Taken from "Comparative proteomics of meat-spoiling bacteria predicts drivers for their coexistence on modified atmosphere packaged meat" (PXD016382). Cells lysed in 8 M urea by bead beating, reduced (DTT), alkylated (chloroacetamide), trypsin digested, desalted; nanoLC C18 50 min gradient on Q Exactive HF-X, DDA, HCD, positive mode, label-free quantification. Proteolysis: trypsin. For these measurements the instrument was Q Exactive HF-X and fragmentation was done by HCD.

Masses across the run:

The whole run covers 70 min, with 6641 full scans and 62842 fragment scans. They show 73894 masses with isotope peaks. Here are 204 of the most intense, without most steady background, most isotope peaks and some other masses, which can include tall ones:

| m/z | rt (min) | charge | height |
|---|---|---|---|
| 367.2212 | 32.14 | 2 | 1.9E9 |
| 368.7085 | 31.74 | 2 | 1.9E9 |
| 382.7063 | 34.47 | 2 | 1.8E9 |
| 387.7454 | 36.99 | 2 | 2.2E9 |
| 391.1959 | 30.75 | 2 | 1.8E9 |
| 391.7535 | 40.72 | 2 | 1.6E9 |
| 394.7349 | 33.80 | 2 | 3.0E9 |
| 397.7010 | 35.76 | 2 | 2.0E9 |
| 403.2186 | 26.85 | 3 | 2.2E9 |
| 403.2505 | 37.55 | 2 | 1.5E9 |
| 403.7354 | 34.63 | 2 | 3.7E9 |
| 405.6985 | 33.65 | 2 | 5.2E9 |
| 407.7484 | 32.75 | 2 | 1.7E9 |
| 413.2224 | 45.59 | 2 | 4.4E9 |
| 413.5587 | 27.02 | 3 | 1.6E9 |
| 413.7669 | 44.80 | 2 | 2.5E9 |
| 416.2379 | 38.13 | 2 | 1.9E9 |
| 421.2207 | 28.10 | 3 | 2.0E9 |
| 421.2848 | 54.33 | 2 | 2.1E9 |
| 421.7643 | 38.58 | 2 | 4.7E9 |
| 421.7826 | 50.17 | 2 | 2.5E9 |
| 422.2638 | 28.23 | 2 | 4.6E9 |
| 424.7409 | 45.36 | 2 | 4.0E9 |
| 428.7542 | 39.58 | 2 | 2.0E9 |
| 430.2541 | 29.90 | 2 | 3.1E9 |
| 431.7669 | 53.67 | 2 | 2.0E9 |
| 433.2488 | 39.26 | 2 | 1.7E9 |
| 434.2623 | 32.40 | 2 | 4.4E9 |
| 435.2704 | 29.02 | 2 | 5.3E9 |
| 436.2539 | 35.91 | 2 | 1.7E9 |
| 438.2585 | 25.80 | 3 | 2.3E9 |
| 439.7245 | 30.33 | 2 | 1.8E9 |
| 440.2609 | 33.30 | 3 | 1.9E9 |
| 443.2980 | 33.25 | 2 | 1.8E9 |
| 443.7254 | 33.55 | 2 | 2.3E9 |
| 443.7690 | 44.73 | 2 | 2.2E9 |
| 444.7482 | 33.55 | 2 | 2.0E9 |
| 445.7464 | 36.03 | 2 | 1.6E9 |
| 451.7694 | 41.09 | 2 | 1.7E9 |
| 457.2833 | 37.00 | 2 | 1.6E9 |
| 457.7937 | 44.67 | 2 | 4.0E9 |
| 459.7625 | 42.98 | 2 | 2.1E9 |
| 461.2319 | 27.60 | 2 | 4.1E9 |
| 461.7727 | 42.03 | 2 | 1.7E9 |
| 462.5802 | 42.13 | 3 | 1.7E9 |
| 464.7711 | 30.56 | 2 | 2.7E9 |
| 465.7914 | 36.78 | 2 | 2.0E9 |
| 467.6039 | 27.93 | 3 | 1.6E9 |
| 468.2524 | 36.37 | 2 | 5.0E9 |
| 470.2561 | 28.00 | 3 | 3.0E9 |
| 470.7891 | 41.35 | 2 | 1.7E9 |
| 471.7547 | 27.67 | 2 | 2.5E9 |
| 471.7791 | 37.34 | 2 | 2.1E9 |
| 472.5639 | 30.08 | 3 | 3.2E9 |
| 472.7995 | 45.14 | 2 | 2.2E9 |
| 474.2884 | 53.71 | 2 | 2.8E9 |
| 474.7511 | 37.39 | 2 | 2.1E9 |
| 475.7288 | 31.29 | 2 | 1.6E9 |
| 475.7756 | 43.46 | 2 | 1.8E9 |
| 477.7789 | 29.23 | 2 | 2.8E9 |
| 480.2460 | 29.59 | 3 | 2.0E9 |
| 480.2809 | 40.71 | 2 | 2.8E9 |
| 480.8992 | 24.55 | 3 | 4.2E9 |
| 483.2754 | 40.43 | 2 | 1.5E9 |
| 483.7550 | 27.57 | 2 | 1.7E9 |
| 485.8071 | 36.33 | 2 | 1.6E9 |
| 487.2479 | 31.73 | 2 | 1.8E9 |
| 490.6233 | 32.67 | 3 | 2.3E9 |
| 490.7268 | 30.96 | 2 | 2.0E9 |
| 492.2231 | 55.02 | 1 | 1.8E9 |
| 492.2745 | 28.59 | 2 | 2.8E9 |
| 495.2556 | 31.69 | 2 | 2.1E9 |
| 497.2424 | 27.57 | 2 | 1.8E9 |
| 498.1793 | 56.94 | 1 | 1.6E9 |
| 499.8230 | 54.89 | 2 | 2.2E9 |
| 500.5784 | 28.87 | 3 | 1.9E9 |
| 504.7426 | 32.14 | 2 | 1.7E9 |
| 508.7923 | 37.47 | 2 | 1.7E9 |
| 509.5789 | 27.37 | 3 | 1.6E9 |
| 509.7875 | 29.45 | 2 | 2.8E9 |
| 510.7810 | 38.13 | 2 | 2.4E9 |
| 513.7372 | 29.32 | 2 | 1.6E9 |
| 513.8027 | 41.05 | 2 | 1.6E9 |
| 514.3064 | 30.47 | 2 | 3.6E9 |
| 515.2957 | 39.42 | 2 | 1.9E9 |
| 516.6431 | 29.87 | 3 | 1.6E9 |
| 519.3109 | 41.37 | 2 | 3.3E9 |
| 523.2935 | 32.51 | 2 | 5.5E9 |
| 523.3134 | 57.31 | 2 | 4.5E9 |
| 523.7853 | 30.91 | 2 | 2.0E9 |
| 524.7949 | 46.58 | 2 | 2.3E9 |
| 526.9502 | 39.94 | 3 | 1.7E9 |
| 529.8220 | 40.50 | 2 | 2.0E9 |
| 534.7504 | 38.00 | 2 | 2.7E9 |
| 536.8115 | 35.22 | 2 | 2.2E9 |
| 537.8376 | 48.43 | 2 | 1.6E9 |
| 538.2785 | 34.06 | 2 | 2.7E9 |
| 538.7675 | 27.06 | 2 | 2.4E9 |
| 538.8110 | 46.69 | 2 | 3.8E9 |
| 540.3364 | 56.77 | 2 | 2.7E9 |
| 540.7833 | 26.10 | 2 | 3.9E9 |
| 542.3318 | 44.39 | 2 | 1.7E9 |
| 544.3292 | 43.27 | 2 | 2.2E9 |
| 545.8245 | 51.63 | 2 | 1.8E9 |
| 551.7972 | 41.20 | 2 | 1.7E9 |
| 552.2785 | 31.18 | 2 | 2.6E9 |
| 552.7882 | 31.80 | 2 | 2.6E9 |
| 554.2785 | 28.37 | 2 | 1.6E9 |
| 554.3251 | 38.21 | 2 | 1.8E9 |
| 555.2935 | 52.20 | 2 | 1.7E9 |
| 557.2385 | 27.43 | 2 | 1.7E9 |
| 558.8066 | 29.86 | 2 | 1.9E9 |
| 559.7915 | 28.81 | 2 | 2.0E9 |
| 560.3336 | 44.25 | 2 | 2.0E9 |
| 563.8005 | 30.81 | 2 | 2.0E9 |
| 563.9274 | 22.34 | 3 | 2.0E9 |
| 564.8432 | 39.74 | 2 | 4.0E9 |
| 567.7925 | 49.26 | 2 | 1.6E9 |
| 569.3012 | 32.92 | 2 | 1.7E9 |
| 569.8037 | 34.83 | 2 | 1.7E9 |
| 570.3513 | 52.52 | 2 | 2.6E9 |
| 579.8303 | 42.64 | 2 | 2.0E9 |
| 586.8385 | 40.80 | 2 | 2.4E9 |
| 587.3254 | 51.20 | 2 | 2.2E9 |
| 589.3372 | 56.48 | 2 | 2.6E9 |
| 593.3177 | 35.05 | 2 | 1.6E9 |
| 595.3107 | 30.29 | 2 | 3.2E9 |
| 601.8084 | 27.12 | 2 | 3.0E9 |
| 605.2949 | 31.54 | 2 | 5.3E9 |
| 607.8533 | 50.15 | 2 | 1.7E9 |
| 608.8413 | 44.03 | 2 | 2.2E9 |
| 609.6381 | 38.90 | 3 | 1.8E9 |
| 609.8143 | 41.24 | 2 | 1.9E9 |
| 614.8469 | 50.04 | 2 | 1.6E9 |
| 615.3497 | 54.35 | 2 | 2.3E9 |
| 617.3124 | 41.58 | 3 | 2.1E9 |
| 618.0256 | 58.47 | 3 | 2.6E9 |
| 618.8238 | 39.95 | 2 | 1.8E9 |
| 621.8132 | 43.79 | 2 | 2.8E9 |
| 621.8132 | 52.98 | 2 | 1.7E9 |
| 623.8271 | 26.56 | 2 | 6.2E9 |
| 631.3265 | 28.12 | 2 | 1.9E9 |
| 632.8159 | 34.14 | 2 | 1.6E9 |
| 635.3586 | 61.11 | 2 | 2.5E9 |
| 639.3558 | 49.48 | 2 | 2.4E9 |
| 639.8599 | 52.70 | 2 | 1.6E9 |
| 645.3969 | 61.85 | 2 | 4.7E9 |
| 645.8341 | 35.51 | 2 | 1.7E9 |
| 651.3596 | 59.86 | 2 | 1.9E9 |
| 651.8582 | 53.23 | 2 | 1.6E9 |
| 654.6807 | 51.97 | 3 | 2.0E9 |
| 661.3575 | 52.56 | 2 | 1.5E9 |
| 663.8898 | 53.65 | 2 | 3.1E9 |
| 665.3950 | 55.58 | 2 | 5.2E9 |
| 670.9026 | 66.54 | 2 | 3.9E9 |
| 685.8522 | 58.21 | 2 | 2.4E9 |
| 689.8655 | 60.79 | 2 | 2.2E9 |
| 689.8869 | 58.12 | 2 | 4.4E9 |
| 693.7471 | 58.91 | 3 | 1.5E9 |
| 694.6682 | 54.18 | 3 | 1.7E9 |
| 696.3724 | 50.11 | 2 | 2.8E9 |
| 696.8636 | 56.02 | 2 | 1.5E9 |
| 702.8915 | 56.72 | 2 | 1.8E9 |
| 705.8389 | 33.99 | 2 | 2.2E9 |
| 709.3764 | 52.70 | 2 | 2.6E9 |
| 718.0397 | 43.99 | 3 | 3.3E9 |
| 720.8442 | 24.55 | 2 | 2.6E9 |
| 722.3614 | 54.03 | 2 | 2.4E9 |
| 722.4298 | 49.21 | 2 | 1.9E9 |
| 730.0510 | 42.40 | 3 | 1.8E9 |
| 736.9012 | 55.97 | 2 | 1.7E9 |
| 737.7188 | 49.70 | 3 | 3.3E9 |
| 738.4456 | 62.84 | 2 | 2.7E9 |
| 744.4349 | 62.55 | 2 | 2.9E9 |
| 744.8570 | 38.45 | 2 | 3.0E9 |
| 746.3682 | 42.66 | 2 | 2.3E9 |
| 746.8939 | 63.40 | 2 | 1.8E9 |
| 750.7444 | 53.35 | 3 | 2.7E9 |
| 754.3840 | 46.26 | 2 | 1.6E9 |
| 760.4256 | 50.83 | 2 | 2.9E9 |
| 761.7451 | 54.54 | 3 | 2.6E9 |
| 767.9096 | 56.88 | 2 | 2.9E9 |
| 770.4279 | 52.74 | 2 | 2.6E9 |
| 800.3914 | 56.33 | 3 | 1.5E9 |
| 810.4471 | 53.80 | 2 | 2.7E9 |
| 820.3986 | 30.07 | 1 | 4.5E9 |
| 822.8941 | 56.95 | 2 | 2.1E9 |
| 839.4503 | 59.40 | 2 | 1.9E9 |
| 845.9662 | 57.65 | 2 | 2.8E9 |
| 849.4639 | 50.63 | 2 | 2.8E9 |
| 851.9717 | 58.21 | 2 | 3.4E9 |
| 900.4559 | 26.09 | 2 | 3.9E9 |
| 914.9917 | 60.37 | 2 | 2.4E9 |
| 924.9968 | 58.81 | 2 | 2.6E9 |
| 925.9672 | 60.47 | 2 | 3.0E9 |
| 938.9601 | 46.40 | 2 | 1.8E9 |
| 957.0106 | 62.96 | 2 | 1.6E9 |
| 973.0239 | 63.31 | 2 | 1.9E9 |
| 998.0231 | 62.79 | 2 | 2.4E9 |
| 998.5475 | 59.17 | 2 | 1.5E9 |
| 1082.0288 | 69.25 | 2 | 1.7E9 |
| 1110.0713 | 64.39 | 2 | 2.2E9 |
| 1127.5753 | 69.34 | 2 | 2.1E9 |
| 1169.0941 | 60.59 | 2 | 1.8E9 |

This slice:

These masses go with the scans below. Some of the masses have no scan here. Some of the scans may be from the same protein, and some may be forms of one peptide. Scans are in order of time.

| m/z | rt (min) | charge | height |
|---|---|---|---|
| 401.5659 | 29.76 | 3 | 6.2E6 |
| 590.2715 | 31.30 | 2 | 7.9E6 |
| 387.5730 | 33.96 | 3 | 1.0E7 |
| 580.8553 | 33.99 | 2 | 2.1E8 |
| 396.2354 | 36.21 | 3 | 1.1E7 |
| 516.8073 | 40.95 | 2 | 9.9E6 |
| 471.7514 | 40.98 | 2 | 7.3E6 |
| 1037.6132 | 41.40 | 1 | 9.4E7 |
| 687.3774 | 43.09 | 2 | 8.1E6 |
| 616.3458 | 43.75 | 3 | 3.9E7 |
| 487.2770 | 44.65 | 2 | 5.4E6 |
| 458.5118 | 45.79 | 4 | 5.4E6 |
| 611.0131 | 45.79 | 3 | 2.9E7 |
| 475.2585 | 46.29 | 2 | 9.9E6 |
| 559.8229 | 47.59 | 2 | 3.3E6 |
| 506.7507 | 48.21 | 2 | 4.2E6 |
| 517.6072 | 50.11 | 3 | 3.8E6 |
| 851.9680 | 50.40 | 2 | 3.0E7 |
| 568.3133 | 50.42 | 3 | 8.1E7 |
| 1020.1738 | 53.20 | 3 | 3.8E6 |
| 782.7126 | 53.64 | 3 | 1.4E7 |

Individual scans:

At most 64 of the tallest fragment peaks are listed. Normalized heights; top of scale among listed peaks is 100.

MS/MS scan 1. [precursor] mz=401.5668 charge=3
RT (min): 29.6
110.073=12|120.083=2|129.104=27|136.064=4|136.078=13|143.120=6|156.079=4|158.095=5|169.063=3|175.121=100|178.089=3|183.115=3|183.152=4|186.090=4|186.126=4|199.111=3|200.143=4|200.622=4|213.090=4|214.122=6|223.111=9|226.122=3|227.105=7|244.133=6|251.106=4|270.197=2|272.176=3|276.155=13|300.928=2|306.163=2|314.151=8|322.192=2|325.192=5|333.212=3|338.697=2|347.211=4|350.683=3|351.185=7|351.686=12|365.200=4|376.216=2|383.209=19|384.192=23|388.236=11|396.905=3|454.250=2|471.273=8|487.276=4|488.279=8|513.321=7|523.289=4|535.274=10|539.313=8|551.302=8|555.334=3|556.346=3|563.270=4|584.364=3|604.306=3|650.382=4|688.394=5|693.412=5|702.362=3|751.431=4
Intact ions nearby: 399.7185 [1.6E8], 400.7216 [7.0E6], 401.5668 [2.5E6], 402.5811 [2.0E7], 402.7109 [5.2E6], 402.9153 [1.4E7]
Ions assigned:
y1 +R: 175.121
y3 +NV: 388.236
y4 +M(ox): 535.274
b5: 555.334
y1-NH3: 158.095
b3-NH3: 325.192
Top hit: VKNVNIM(ox)NVR
Match probability: 90%

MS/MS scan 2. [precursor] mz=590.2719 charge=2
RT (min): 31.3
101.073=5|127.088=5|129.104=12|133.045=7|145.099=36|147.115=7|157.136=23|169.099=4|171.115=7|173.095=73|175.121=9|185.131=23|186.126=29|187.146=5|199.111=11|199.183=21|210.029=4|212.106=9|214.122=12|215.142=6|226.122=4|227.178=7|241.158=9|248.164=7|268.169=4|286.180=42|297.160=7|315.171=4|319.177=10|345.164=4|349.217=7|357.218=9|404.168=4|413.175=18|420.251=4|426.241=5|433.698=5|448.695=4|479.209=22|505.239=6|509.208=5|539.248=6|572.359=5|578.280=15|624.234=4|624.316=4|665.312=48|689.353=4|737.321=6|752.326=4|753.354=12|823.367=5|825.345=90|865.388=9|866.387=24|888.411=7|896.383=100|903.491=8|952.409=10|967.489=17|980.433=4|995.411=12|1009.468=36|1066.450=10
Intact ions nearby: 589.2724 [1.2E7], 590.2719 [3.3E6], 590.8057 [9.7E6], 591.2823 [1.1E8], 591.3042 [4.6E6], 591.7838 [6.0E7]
Ions assigned:
y1 +K: 147.115
y4 +C(cam)SD: 509.208
y5 +D: 624.234
y6 +L: 737.321
y8 +EE: 995.411
y9 +A: 1066.450
b2 +IA: 185.131
y1-H2O: 129.104
a2: 157.136
a3: 286.180
Imm-C(cam): 133.045
Top hit: IAEELDC(cam)SDK
Match probability: 90%

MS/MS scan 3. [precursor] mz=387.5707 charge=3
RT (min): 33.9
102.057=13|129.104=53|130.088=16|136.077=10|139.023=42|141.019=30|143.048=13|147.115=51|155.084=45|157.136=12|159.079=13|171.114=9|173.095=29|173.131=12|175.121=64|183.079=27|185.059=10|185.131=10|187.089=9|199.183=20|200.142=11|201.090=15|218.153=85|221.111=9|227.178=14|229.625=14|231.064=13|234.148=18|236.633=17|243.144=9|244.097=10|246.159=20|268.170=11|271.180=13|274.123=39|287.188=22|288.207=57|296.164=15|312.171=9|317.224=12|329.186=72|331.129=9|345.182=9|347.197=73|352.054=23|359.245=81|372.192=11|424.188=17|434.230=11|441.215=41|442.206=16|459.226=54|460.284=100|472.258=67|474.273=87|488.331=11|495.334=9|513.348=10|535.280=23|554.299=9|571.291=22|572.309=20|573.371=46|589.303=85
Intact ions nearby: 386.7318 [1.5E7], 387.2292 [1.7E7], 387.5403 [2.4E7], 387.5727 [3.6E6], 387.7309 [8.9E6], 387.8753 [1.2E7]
Ions assigned:
y1 +K: 147.115
y2 +S: 234.148
y4 +AE: 434.230
y5 +T: 535.280
b2 +KA: 200.142
b5 +IVT: 513.348
y1-H2O: 129.104
y1-NH3: 130.088
y3-H2O: 345.182
y3-H2O^2: 173.095
b5-H2O: 495.334
Imm-E: 102.057
Top hit: KAIVTLTAESK
Match probability: 90%

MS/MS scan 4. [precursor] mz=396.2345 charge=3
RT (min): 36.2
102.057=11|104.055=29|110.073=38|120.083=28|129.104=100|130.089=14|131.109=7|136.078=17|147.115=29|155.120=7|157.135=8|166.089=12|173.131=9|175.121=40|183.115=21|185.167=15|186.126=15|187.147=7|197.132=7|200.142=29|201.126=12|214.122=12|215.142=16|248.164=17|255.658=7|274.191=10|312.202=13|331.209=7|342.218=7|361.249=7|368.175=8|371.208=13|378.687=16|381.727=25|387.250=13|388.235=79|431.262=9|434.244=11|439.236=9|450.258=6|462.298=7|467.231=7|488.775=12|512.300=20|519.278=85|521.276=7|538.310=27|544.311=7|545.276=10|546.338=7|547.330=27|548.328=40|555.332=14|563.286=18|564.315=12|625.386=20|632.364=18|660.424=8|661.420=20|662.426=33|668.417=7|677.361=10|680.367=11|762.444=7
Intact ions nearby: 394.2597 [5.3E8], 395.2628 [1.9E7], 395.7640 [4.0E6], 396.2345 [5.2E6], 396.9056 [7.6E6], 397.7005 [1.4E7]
Compared with scan 1, this peptide measures about 16.00 Da lighter. The peaks in common include scan 1's b5, y1 and y3. Shifted by that mass: that scan's y4 to 519.278.
Ions assigned:
y1 +R: 175.121
y2 +V: 274.191
y3 +N: 388.235
y4 +M: 519.278
y5 +I: 632.364
y9^2: 544.311
b3 +VKN: 342.218
b5 +VN: 555.332
b6 +I: 668.417
y3-NH3: 371.208
b5-NH3: 538.310
Imm-M: 104.055
Top hit: VKNVNIMNVR
Match probability: 99%

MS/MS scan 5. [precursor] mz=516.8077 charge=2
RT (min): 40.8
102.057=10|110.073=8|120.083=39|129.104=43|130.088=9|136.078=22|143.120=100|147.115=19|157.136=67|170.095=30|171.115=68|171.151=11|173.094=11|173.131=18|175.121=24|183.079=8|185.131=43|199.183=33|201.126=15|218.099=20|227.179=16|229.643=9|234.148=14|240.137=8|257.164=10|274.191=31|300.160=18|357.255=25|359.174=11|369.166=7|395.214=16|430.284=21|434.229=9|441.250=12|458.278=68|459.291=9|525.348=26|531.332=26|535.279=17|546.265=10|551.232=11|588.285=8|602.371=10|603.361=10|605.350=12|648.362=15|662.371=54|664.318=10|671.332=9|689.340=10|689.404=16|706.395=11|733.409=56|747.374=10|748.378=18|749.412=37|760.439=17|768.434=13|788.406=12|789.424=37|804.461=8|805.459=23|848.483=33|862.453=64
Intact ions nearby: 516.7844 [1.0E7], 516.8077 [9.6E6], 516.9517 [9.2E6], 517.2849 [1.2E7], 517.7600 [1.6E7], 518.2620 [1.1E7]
Against scan 3, this peptide measures about 128.09 Da lighter. Recurring here: scan 3's y1, y2, y4 and y5.
Ions assigned:
y1 +K: 147.115
y2 +S: 234.148
y4 +AE: 434.229
y5 +T: 535.279
y6 +L: 648.362
y7 +T: 749.412
y8 +V: 848.483
b2 +AI: 185.131
y1-H2O: 129.104
y1-NH3: 130.088
a2: 157.136
Imm-E: 102.057
Top hit: AIVTLTAESK
Match probability: 99%

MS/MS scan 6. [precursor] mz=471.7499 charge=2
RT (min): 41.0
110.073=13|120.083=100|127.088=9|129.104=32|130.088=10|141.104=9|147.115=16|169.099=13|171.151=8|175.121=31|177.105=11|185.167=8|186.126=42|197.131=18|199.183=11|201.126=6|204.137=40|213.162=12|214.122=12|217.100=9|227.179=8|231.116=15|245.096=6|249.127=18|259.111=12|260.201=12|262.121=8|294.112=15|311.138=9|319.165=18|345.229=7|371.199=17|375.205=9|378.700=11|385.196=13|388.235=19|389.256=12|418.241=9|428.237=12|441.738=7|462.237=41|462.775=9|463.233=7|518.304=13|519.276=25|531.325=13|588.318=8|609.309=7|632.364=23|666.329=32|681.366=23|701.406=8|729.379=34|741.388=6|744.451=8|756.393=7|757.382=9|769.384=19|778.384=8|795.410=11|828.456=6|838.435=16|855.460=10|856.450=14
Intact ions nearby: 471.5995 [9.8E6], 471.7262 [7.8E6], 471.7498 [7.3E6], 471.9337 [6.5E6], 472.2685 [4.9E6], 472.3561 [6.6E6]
Relative to scan 4, this peptide measures about 244.20 Da lighter. The peaks in common include scan 4's y1, y3, y4 and y5. Moved by the same mass: that scan's b5 to 311.138 (b3 here).
Ions assigned:
y1 +R: 175.121
y3 +NV: 388.235
y4 +M: 519.276
y5 +I: 632.364
y6 +N(-nh3): 729.379
y7 +V: 828.456
b2 +NV: 214.122
b3 +N(-nh3): 311.138
b3-NH3: 294.112
a2: 186.126
prec-NH3^2: 463.233
Top hit: NVN(-nh3)IMNVR
Match probability: 90%

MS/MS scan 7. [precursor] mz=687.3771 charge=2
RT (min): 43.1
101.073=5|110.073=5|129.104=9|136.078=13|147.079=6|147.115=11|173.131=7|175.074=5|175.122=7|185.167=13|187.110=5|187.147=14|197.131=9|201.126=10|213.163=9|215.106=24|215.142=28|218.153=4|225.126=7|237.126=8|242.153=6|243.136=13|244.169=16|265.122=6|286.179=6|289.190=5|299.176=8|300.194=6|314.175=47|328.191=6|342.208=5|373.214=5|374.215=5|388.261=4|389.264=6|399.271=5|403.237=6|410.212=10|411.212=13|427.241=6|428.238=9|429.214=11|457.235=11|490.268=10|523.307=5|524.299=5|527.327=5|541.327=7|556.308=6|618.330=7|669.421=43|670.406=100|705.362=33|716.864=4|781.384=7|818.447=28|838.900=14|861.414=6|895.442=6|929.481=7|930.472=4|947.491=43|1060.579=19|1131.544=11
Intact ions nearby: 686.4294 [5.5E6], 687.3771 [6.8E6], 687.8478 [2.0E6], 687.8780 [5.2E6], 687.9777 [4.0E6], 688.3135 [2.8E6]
Ions assigned:
y1 +K: 147.115
y2 +A: 218.153
y3 +A: 289.190
y4 +N: 403.237
y5 +S: 490.268
y6 +Q: 618.330
y7 +S: 705.362
y8 +L: 818.447
y9 +E: 947.491
y10 +I: 1060.579
b2 +VD: 215.106
b3 +V: 314.175
b5 +IE: 556.308
y1-H2O: 129.104
y2-NH3: 201.126
y9-H2O: 929.481
y9-NH3: 930.472
a2: 187.110
a3: 286.179
internal DVI: 328.191
internal VIE: 342.208
internal DVIE: 457.235
Imm-Q: 101.073
Top hit: VDVIELSQSNAAK
Match probability: 99%

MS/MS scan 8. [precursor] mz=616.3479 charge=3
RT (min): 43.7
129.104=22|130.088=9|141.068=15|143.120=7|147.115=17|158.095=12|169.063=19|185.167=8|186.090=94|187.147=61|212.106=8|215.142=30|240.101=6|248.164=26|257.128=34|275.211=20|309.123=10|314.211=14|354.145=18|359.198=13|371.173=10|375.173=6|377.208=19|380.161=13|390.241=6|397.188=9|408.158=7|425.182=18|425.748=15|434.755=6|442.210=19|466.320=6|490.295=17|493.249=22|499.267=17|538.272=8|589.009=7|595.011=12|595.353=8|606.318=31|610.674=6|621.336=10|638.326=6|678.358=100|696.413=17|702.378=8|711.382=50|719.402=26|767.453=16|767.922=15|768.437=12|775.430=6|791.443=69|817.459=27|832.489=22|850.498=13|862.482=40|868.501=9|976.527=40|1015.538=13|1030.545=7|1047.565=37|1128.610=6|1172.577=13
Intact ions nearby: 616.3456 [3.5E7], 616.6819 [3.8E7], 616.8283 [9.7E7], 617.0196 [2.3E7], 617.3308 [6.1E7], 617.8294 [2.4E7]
Ions assigned:
y1 +K: 147.115
y2 +K: 275.211
y3 +D: 390.241
y5 +TD: 606.318
y6 +I: 719.402
y7 +L: 832.489
b4: 466.320
b6 +TE: 696.413
b7 +A: 767.453
b8 +T: 868.501
b8^2: 434.755
b9 +M(ox): 1015.538
y1-H2O: 129.104
y1-NH3: 130.088
y6-NH3: 702.378
b8-H2O: 850.498
b8-H2O^2: 425.748
b9-H2O^2: 499.267
prec-CH4SO^3: 595.011
prec-NH3^3: 610.674
Top hit: RPVITEATM(ox)LITDDKK
Match probability: 99%
Further peaks fit a co-eluting peptide: ANANALGMIETK [z=2] - b2 186.090, y2 248.164, b3 257.128, b4 371.173, y3 377.208, b5 442.210, y4 490.295, y5 621.336, y6 678.358, y7 791.443, y8 862.482, y9 976.527, y10 1047.565

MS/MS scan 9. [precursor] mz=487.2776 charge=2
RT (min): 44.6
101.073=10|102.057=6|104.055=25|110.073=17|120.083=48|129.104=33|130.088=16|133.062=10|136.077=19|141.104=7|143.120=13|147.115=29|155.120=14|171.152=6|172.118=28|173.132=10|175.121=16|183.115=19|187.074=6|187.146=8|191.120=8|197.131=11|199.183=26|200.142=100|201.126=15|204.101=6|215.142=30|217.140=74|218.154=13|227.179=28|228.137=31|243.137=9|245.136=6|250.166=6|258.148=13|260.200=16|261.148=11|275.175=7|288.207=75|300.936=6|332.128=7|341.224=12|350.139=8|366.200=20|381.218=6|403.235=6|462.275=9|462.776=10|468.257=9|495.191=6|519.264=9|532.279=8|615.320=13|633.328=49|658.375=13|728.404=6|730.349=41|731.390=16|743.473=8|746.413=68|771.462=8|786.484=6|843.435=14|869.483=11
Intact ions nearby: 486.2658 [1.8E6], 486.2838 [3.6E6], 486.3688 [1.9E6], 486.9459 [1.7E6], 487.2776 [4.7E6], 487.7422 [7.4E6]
Ions assigned:
y1 +R: 175.121
y2 +I: 288.207
y3 +D: 403.235
y4 +E: 532.279
y5 +T: 633.328
y6 +L: 746.413
b2 +NL: 228.137
b3 +L: 341.224
y5-H2O: 615.320
y6-H2O: 728.404
a2: 200.142
Imm-E: 102.057
Top hit: NLLTEDIR
Match probability: 98%

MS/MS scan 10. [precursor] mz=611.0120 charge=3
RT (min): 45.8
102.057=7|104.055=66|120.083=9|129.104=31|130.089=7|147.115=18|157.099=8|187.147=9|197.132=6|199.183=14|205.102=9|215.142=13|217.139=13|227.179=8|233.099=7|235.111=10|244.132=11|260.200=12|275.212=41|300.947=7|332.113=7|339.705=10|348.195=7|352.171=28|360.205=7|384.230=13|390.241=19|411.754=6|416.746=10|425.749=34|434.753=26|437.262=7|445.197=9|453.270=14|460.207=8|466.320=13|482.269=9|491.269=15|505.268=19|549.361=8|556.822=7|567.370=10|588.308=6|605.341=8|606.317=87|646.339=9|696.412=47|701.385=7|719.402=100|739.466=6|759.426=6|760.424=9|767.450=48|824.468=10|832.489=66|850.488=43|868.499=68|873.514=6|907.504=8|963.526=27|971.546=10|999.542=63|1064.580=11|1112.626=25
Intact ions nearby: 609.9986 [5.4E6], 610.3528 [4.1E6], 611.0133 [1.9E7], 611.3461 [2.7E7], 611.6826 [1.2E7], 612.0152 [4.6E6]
Relative to scan 8, the neutral mass is about 16.01 Da lighter. Recurring here: that scan's b8, b8^2, y1, y2, y3, y5, y6 and y7. Moved by the same mass: that scan's b9 to 999.542.
Ions assigned:
y1 +K: 147.115
y2 +K: 275.212
y3 +D: 390.241
y4 +D: 505.268
y5 +T: 606.317
y6 +I: 719.402
y6^2: 360.205
y7 +L: 832.489
y7^2: 416.746
y8 +M: 963.526
y8^2: 482.269
y9 +T: 1064.580
b4: 466.320
b5 +T: 567.370
b6 +E: 696.412
b7 +A: 767.450
b7^2: 384.230
b8 +T: 868.499
b8^2: 434.753
b9 +M: 999.542
b10 +L: 1112.626
b10^2: 556.822
y1-H2O: 129.104
y1-NH3: 130.089
y4-H2O^2: 244.132
y5-H2O: 588.308
b5-H2O: 549.361
b6-H2O^2: 339.705
b8-H2O: 850.488
b8-H2O^2: 425.749
b9-H2O^2: 491.269
a9: 971.546
prec-NH3^3: 605.341
internal IT-CO: 187.147
internal PV: 197.132
internal LI-CO: 199.183
internal TM-CO: 205.102
internal IT: 215.142
internal LI: 227.179
internal TM: 233.099
internal TDD: 332.113
internal ITDD: 445.197
internal TDDK: 460.207
Imm-E: 102.057
Imm-M: 104.055
Top hit: RPVITEATMLITDDKK
Match probability: 99%

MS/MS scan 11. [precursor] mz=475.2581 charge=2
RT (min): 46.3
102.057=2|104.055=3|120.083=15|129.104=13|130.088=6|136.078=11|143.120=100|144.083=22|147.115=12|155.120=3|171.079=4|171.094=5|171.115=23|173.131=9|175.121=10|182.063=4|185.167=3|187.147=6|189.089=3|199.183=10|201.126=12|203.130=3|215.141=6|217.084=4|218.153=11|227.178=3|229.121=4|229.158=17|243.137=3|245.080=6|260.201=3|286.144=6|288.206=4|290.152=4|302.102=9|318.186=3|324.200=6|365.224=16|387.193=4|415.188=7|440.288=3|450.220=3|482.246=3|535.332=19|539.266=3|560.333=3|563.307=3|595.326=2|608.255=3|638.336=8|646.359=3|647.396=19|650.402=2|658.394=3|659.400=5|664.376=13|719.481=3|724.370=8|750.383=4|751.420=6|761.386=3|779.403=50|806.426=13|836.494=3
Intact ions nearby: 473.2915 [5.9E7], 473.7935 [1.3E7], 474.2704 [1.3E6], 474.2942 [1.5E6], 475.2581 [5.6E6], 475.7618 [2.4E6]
Ions assigned:
y1 +K: 147.115
y2 +A: 218.153
y3 +F: 365.224
y5 +GL: 535.332
y6 +E: 664.376
y7 +D: 779.403
b2 +GL: 171.115
b3 +D: 286.144
b4 +E: 415.188
y1-H2O: 129.104
y1-NH3: 130.088
y2-NH3: 201.126
y6-H2O: 646.359
a2: 143.120
a4: 387.193
internal DE-CO: 217.084
internal LD: 229.121
internal DE: 245.080
internal DEG: 302.102
internal GLF: 318.186
Imm-E: 102.057
Imm-F: 120.083
Top hit: GLDEGLFAK
Match probability: 99%

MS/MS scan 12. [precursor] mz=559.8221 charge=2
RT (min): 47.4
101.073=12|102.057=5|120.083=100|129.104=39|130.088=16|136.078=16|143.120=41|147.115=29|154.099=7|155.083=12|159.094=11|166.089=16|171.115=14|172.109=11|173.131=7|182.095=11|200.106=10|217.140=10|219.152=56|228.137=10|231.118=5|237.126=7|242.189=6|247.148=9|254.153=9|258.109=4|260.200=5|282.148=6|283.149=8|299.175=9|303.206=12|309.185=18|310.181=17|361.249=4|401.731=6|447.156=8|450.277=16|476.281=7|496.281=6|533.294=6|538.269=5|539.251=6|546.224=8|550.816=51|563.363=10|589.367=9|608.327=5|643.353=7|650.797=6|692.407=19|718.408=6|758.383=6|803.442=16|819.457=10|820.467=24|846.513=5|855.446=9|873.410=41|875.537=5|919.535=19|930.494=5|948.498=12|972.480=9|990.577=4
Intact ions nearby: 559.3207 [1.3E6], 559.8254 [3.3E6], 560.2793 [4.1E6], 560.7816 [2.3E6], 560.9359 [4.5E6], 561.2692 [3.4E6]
Ions assigned:
y1 +K: 147.115
y3 +GV: 303.206
y4 +F: 450.277
y5 +I: 563.363
y6 +E: 692.407
y7 +Q: 820.467
y8 +V: 919.535
y9 +A: 990.577
b2 +QA: 200.106
b3 +V: 299.175
y1-H2O: 129.104
y1-NH3: 130.088
y7-NH3: 803.442
y7-H2O^2: 401.731
b2-H2O: 182.095
b3-NH3: 282.148
b5-H2O: 538.269
b5-NH3: 539.251
b8-H2O: 855.446
a1: 101.073
a2: 172.109
prec-H2O^2: 550.816
internal AV-CO: 143.120
internal AV: 171.115
internal VQ: 228.137
Imm-E: 102.057
Imm-F: 120.083
Top hit: QAVQEIFGVK
Match probability: 99%

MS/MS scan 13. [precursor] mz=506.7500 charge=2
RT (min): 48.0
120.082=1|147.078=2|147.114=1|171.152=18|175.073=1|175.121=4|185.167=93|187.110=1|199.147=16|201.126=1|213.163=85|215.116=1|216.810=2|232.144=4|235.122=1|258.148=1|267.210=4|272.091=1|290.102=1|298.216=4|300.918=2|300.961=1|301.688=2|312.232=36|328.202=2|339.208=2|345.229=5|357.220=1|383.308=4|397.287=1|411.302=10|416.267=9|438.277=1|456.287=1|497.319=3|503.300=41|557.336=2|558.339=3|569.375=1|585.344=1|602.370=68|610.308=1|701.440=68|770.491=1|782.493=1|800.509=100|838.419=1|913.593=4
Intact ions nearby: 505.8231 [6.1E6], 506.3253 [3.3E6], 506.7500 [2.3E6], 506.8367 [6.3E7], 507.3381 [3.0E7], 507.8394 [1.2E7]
Ions assigned:
y1 +K: 147.114
y5: 610.308
y7 +DL: 838.419
b2 +SS: 175.073
b3 +D: 290.102
b3-H2O: 272.091
a2: 147.078
Imm-F: 120.082
Top hit: SSDLANMFK
Match probability: 90%
Further peaks fit a co-eluting peptide: VIVVVSAIGR [z=2] - y1 175.121, b2 213.163, y2 232.144, b3 312.232, y3 345.229, b4 411.302, y4 416.267, y5 503.300, y6 602.370, y7 701.440, y8 800.509, y9 913.593

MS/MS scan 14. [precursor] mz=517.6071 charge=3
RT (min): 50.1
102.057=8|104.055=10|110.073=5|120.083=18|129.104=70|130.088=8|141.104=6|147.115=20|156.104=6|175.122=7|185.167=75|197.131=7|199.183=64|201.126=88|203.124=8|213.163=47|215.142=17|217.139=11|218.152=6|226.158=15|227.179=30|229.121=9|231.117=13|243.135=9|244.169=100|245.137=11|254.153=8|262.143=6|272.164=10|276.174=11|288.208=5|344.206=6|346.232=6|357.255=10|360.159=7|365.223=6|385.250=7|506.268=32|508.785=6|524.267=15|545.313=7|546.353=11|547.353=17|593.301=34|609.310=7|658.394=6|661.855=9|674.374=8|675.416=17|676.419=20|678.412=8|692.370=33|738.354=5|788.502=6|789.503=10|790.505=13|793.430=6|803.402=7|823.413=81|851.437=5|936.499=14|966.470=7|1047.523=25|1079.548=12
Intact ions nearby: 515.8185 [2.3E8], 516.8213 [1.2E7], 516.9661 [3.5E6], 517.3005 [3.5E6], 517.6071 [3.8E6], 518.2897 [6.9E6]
Ions assigned:
y1 +K: 147.115
y5: 545.313
y7 +EE: 803.402
y9 +PF: 1047.523
y9^2: 524.267
y11^2 +FK: 661.855
b2 +DI: 229.121
y1-H2O: 129.104
y1-NH3: 130.088
a2: 201.126
Imm-E: 102.057
Imm-F: 120.083
Top hit: DIFKPFEEANNVK
Match probability: 90%
Further peaks fit a co-eluting peptide: VLMVSPFDK [z=2] - b2 213.163, y2 262.143, b3 344.206, y4 506.268, y5 593.301, y6 692.370, y7 823.413, y8 936.499

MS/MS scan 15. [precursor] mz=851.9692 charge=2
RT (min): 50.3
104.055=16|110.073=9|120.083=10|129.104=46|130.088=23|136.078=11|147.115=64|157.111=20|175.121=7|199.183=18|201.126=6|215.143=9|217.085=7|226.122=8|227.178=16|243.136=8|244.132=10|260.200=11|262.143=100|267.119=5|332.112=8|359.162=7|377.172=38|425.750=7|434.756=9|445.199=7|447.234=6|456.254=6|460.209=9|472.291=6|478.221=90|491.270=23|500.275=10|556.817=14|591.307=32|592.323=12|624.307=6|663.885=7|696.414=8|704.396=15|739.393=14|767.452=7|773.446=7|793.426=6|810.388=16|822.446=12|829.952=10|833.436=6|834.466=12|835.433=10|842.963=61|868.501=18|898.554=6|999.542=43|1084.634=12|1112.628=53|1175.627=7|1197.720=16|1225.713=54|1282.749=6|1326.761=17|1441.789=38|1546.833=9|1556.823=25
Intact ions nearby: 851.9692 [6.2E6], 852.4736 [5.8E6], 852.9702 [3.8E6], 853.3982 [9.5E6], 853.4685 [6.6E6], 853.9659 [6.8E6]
Against scan 10, this peptide measures about 128.09 Da lighter. Shared peaks include that scan's b6, b7, b8, b8^2, b9, b10, b10^2 and y1. Moved by the same mass: that scan's y3 to 262.143 (y2 here), y4 to 377.172 (y3 here), y5 to 478.221 (y4 here), y6 to 591.307 (y5 here), y7 to 704.396 (y6 here).
Ions assigned:
y1 +K: 147.115
y2 +D: 262.143
y3 +D: 377.172
y4 +T: 478.221
y5 +I: 591.307
y6 +L: 704.396
y7 +M: 835.433
y14: 1546.833
b6: 696.414
b7 +A: 767.452
b8 +T: 868.501
b8^2: 434.756
b9 +M: 999.542
b9^2: 500.275
b10 +L: 1112.628
b10^2: 556.817
b11 +I: 1225.713
b12 +T: 1326.761
b12^2: 663.885
b13 +D: 1441.789
b14 +D: 1556.823
y1-H2O: 129.104
y1-NH3: 130.088
y2-H2O: 244.132
y3-H2O: 359.162
y4-H2O: 460.209
b8-H2O^2: 425.750
b9-H2O^2: 491.270
a10: 1084.634
a11: 1197.720
prec-H2O^2: 842.963
internal LI-CO: 199.183
internal IT: 215.143
internal TD: 217.085
internal LI: 227.178
internal TDD: 332.112
internal ITDD: 445.199
Imm-M: 104.055
Top hit: RPVITEATMLITDDK
Match probability: 99%

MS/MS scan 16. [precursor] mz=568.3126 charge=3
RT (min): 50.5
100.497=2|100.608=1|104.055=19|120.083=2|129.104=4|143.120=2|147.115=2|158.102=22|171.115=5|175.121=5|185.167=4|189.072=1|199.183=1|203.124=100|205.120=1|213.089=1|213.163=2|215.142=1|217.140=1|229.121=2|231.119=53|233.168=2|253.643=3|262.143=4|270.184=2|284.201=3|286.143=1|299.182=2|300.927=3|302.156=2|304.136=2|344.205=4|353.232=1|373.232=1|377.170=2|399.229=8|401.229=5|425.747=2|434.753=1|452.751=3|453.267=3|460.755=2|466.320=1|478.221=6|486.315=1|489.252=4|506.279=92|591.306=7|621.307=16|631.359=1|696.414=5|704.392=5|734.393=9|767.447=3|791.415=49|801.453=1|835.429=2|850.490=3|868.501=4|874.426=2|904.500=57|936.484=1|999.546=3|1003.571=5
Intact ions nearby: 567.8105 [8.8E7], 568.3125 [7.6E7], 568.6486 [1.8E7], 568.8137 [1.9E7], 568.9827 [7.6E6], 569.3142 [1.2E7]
The same neutral mass as scan 15, in a different charge state and at about the same time. Recurring here: scan 15's b9, y1, y2, y3, y4, y5, y6 and y7.
Ions assigned:
y1 +K: 147.115
y2 +D: 262.143
y3 +D: 377.170
y4 +T: 478.221
y5 +I: 591.306
y6 +L: 704.392
y7 +M: 835.429
y8 +T: 936.484
b3 +RPV: 353.232
b4 +I: 466.320
b6 +TE: 696.414
b7 +A: 767.447
b8 +T: 868.501
b8^2: 434.753
b9 +M: 999.546
y1-H2O: 129.104
b8-H2O: 850.490
b8-H2O^2: 425.747
Imm-M: 104.055
Top hit: RPVITEATMLITDDK
Match probability: 90%
Further peaks fit a co-eluting peptide: MVLGLDPAYR [z=2] - y1 175.121, b2 231.119, b3 344.205, b4 401.229, y4 506.279, y5 621.307, y6 734.393, y7 791.415, y8 904.500, y9 1003.571

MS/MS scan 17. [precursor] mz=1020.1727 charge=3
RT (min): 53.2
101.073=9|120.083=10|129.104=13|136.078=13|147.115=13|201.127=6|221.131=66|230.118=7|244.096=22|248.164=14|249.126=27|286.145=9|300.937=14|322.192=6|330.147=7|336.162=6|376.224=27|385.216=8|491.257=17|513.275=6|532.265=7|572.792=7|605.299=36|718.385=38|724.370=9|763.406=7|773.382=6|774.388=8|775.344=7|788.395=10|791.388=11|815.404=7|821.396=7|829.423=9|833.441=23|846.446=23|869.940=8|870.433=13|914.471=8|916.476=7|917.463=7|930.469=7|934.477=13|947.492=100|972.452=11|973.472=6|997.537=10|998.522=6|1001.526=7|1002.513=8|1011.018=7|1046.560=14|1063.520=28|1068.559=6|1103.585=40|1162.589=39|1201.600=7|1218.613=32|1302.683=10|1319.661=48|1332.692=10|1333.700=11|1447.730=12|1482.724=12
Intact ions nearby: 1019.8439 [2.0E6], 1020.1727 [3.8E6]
Ions assigned: no assignments
Top hit: none found

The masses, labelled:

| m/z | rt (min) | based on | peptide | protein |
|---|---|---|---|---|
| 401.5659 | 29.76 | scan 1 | VKNVNIM(ox)NVR | rplW |
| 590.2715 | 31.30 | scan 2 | IAEELDC(cam)SDK | Helix-turn-helix domain-containing protein (A0AAW9JS27) |
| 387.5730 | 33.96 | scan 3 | KAIVTLTAESK | rplW |
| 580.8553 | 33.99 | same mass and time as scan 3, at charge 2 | KAIVTLTAESK | rplW |
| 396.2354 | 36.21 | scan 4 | VKNVNIMNVR | rplW |
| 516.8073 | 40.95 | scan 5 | AIVTLTAESK | rplW |
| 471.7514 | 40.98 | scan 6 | NVN(-nh3)IMNVR | rplW |
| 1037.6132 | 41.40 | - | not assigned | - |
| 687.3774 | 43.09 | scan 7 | VDVIELSQSNAAK | ABC transporter substrate-binding protein (A0AAW9K7Y4) |
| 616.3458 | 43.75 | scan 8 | RPVITEATM(ox)LITDDKK | rplW |
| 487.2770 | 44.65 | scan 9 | NLLTEDIR | Helix-turn-helix domain-containing protein (A0AAW9JS27) |
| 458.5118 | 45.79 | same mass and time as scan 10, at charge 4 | RPVITEATMLITDDKK | rplW |
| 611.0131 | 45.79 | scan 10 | RPVITEATMLITDDKK | rplW |
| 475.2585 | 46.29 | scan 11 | GLDEGLFAK | ABC transporter substrate-binding protein (A0AAW9K7Y4) |
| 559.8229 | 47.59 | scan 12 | QAVQEIFGVK | rplW |
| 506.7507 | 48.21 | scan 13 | SSDLANMFK | ABC transporter substrate-binding protein (A0AAW9K7Y4) |
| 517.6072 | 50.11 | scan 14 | DIFKPFEEANNVK | ABC transporter substrate-binding protein (A0AAW9K7Y4) |
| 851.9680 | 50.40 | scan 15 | RPVITEATMLITDDK | rplW |
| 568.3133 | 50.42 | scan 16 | RPVITEATMLITDDK | rplW |
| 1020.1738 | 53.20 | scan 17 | not assigned | - |
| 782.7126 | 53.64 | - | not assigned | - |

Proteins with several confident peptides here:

- Scans 1, 3, 4, 5, 6, 8, 10, 12, 15 and 16: 7 peptides of Large ribosomal subunit protein uL23 (rplW, A0AAW9JV42). These scans cover residues 9-24, 40-59 and 77-87 of its 94 residues.
- Scans 2 and 9: 2 peptides of Helix-turn-helix domain-containing protein (RAK27_11600, A0AAW9JS27). These scans cover residues 58-67 and 244-251 of its 526 residues.
- Scans 7, 11, 13 and 14: 4 peptides of ABC transporter substrate-binding protein (RAK27_12835, A0AAW9K7Y4). These scans cover residues 51-63, 86-107 and 219-227 of its 352 residues.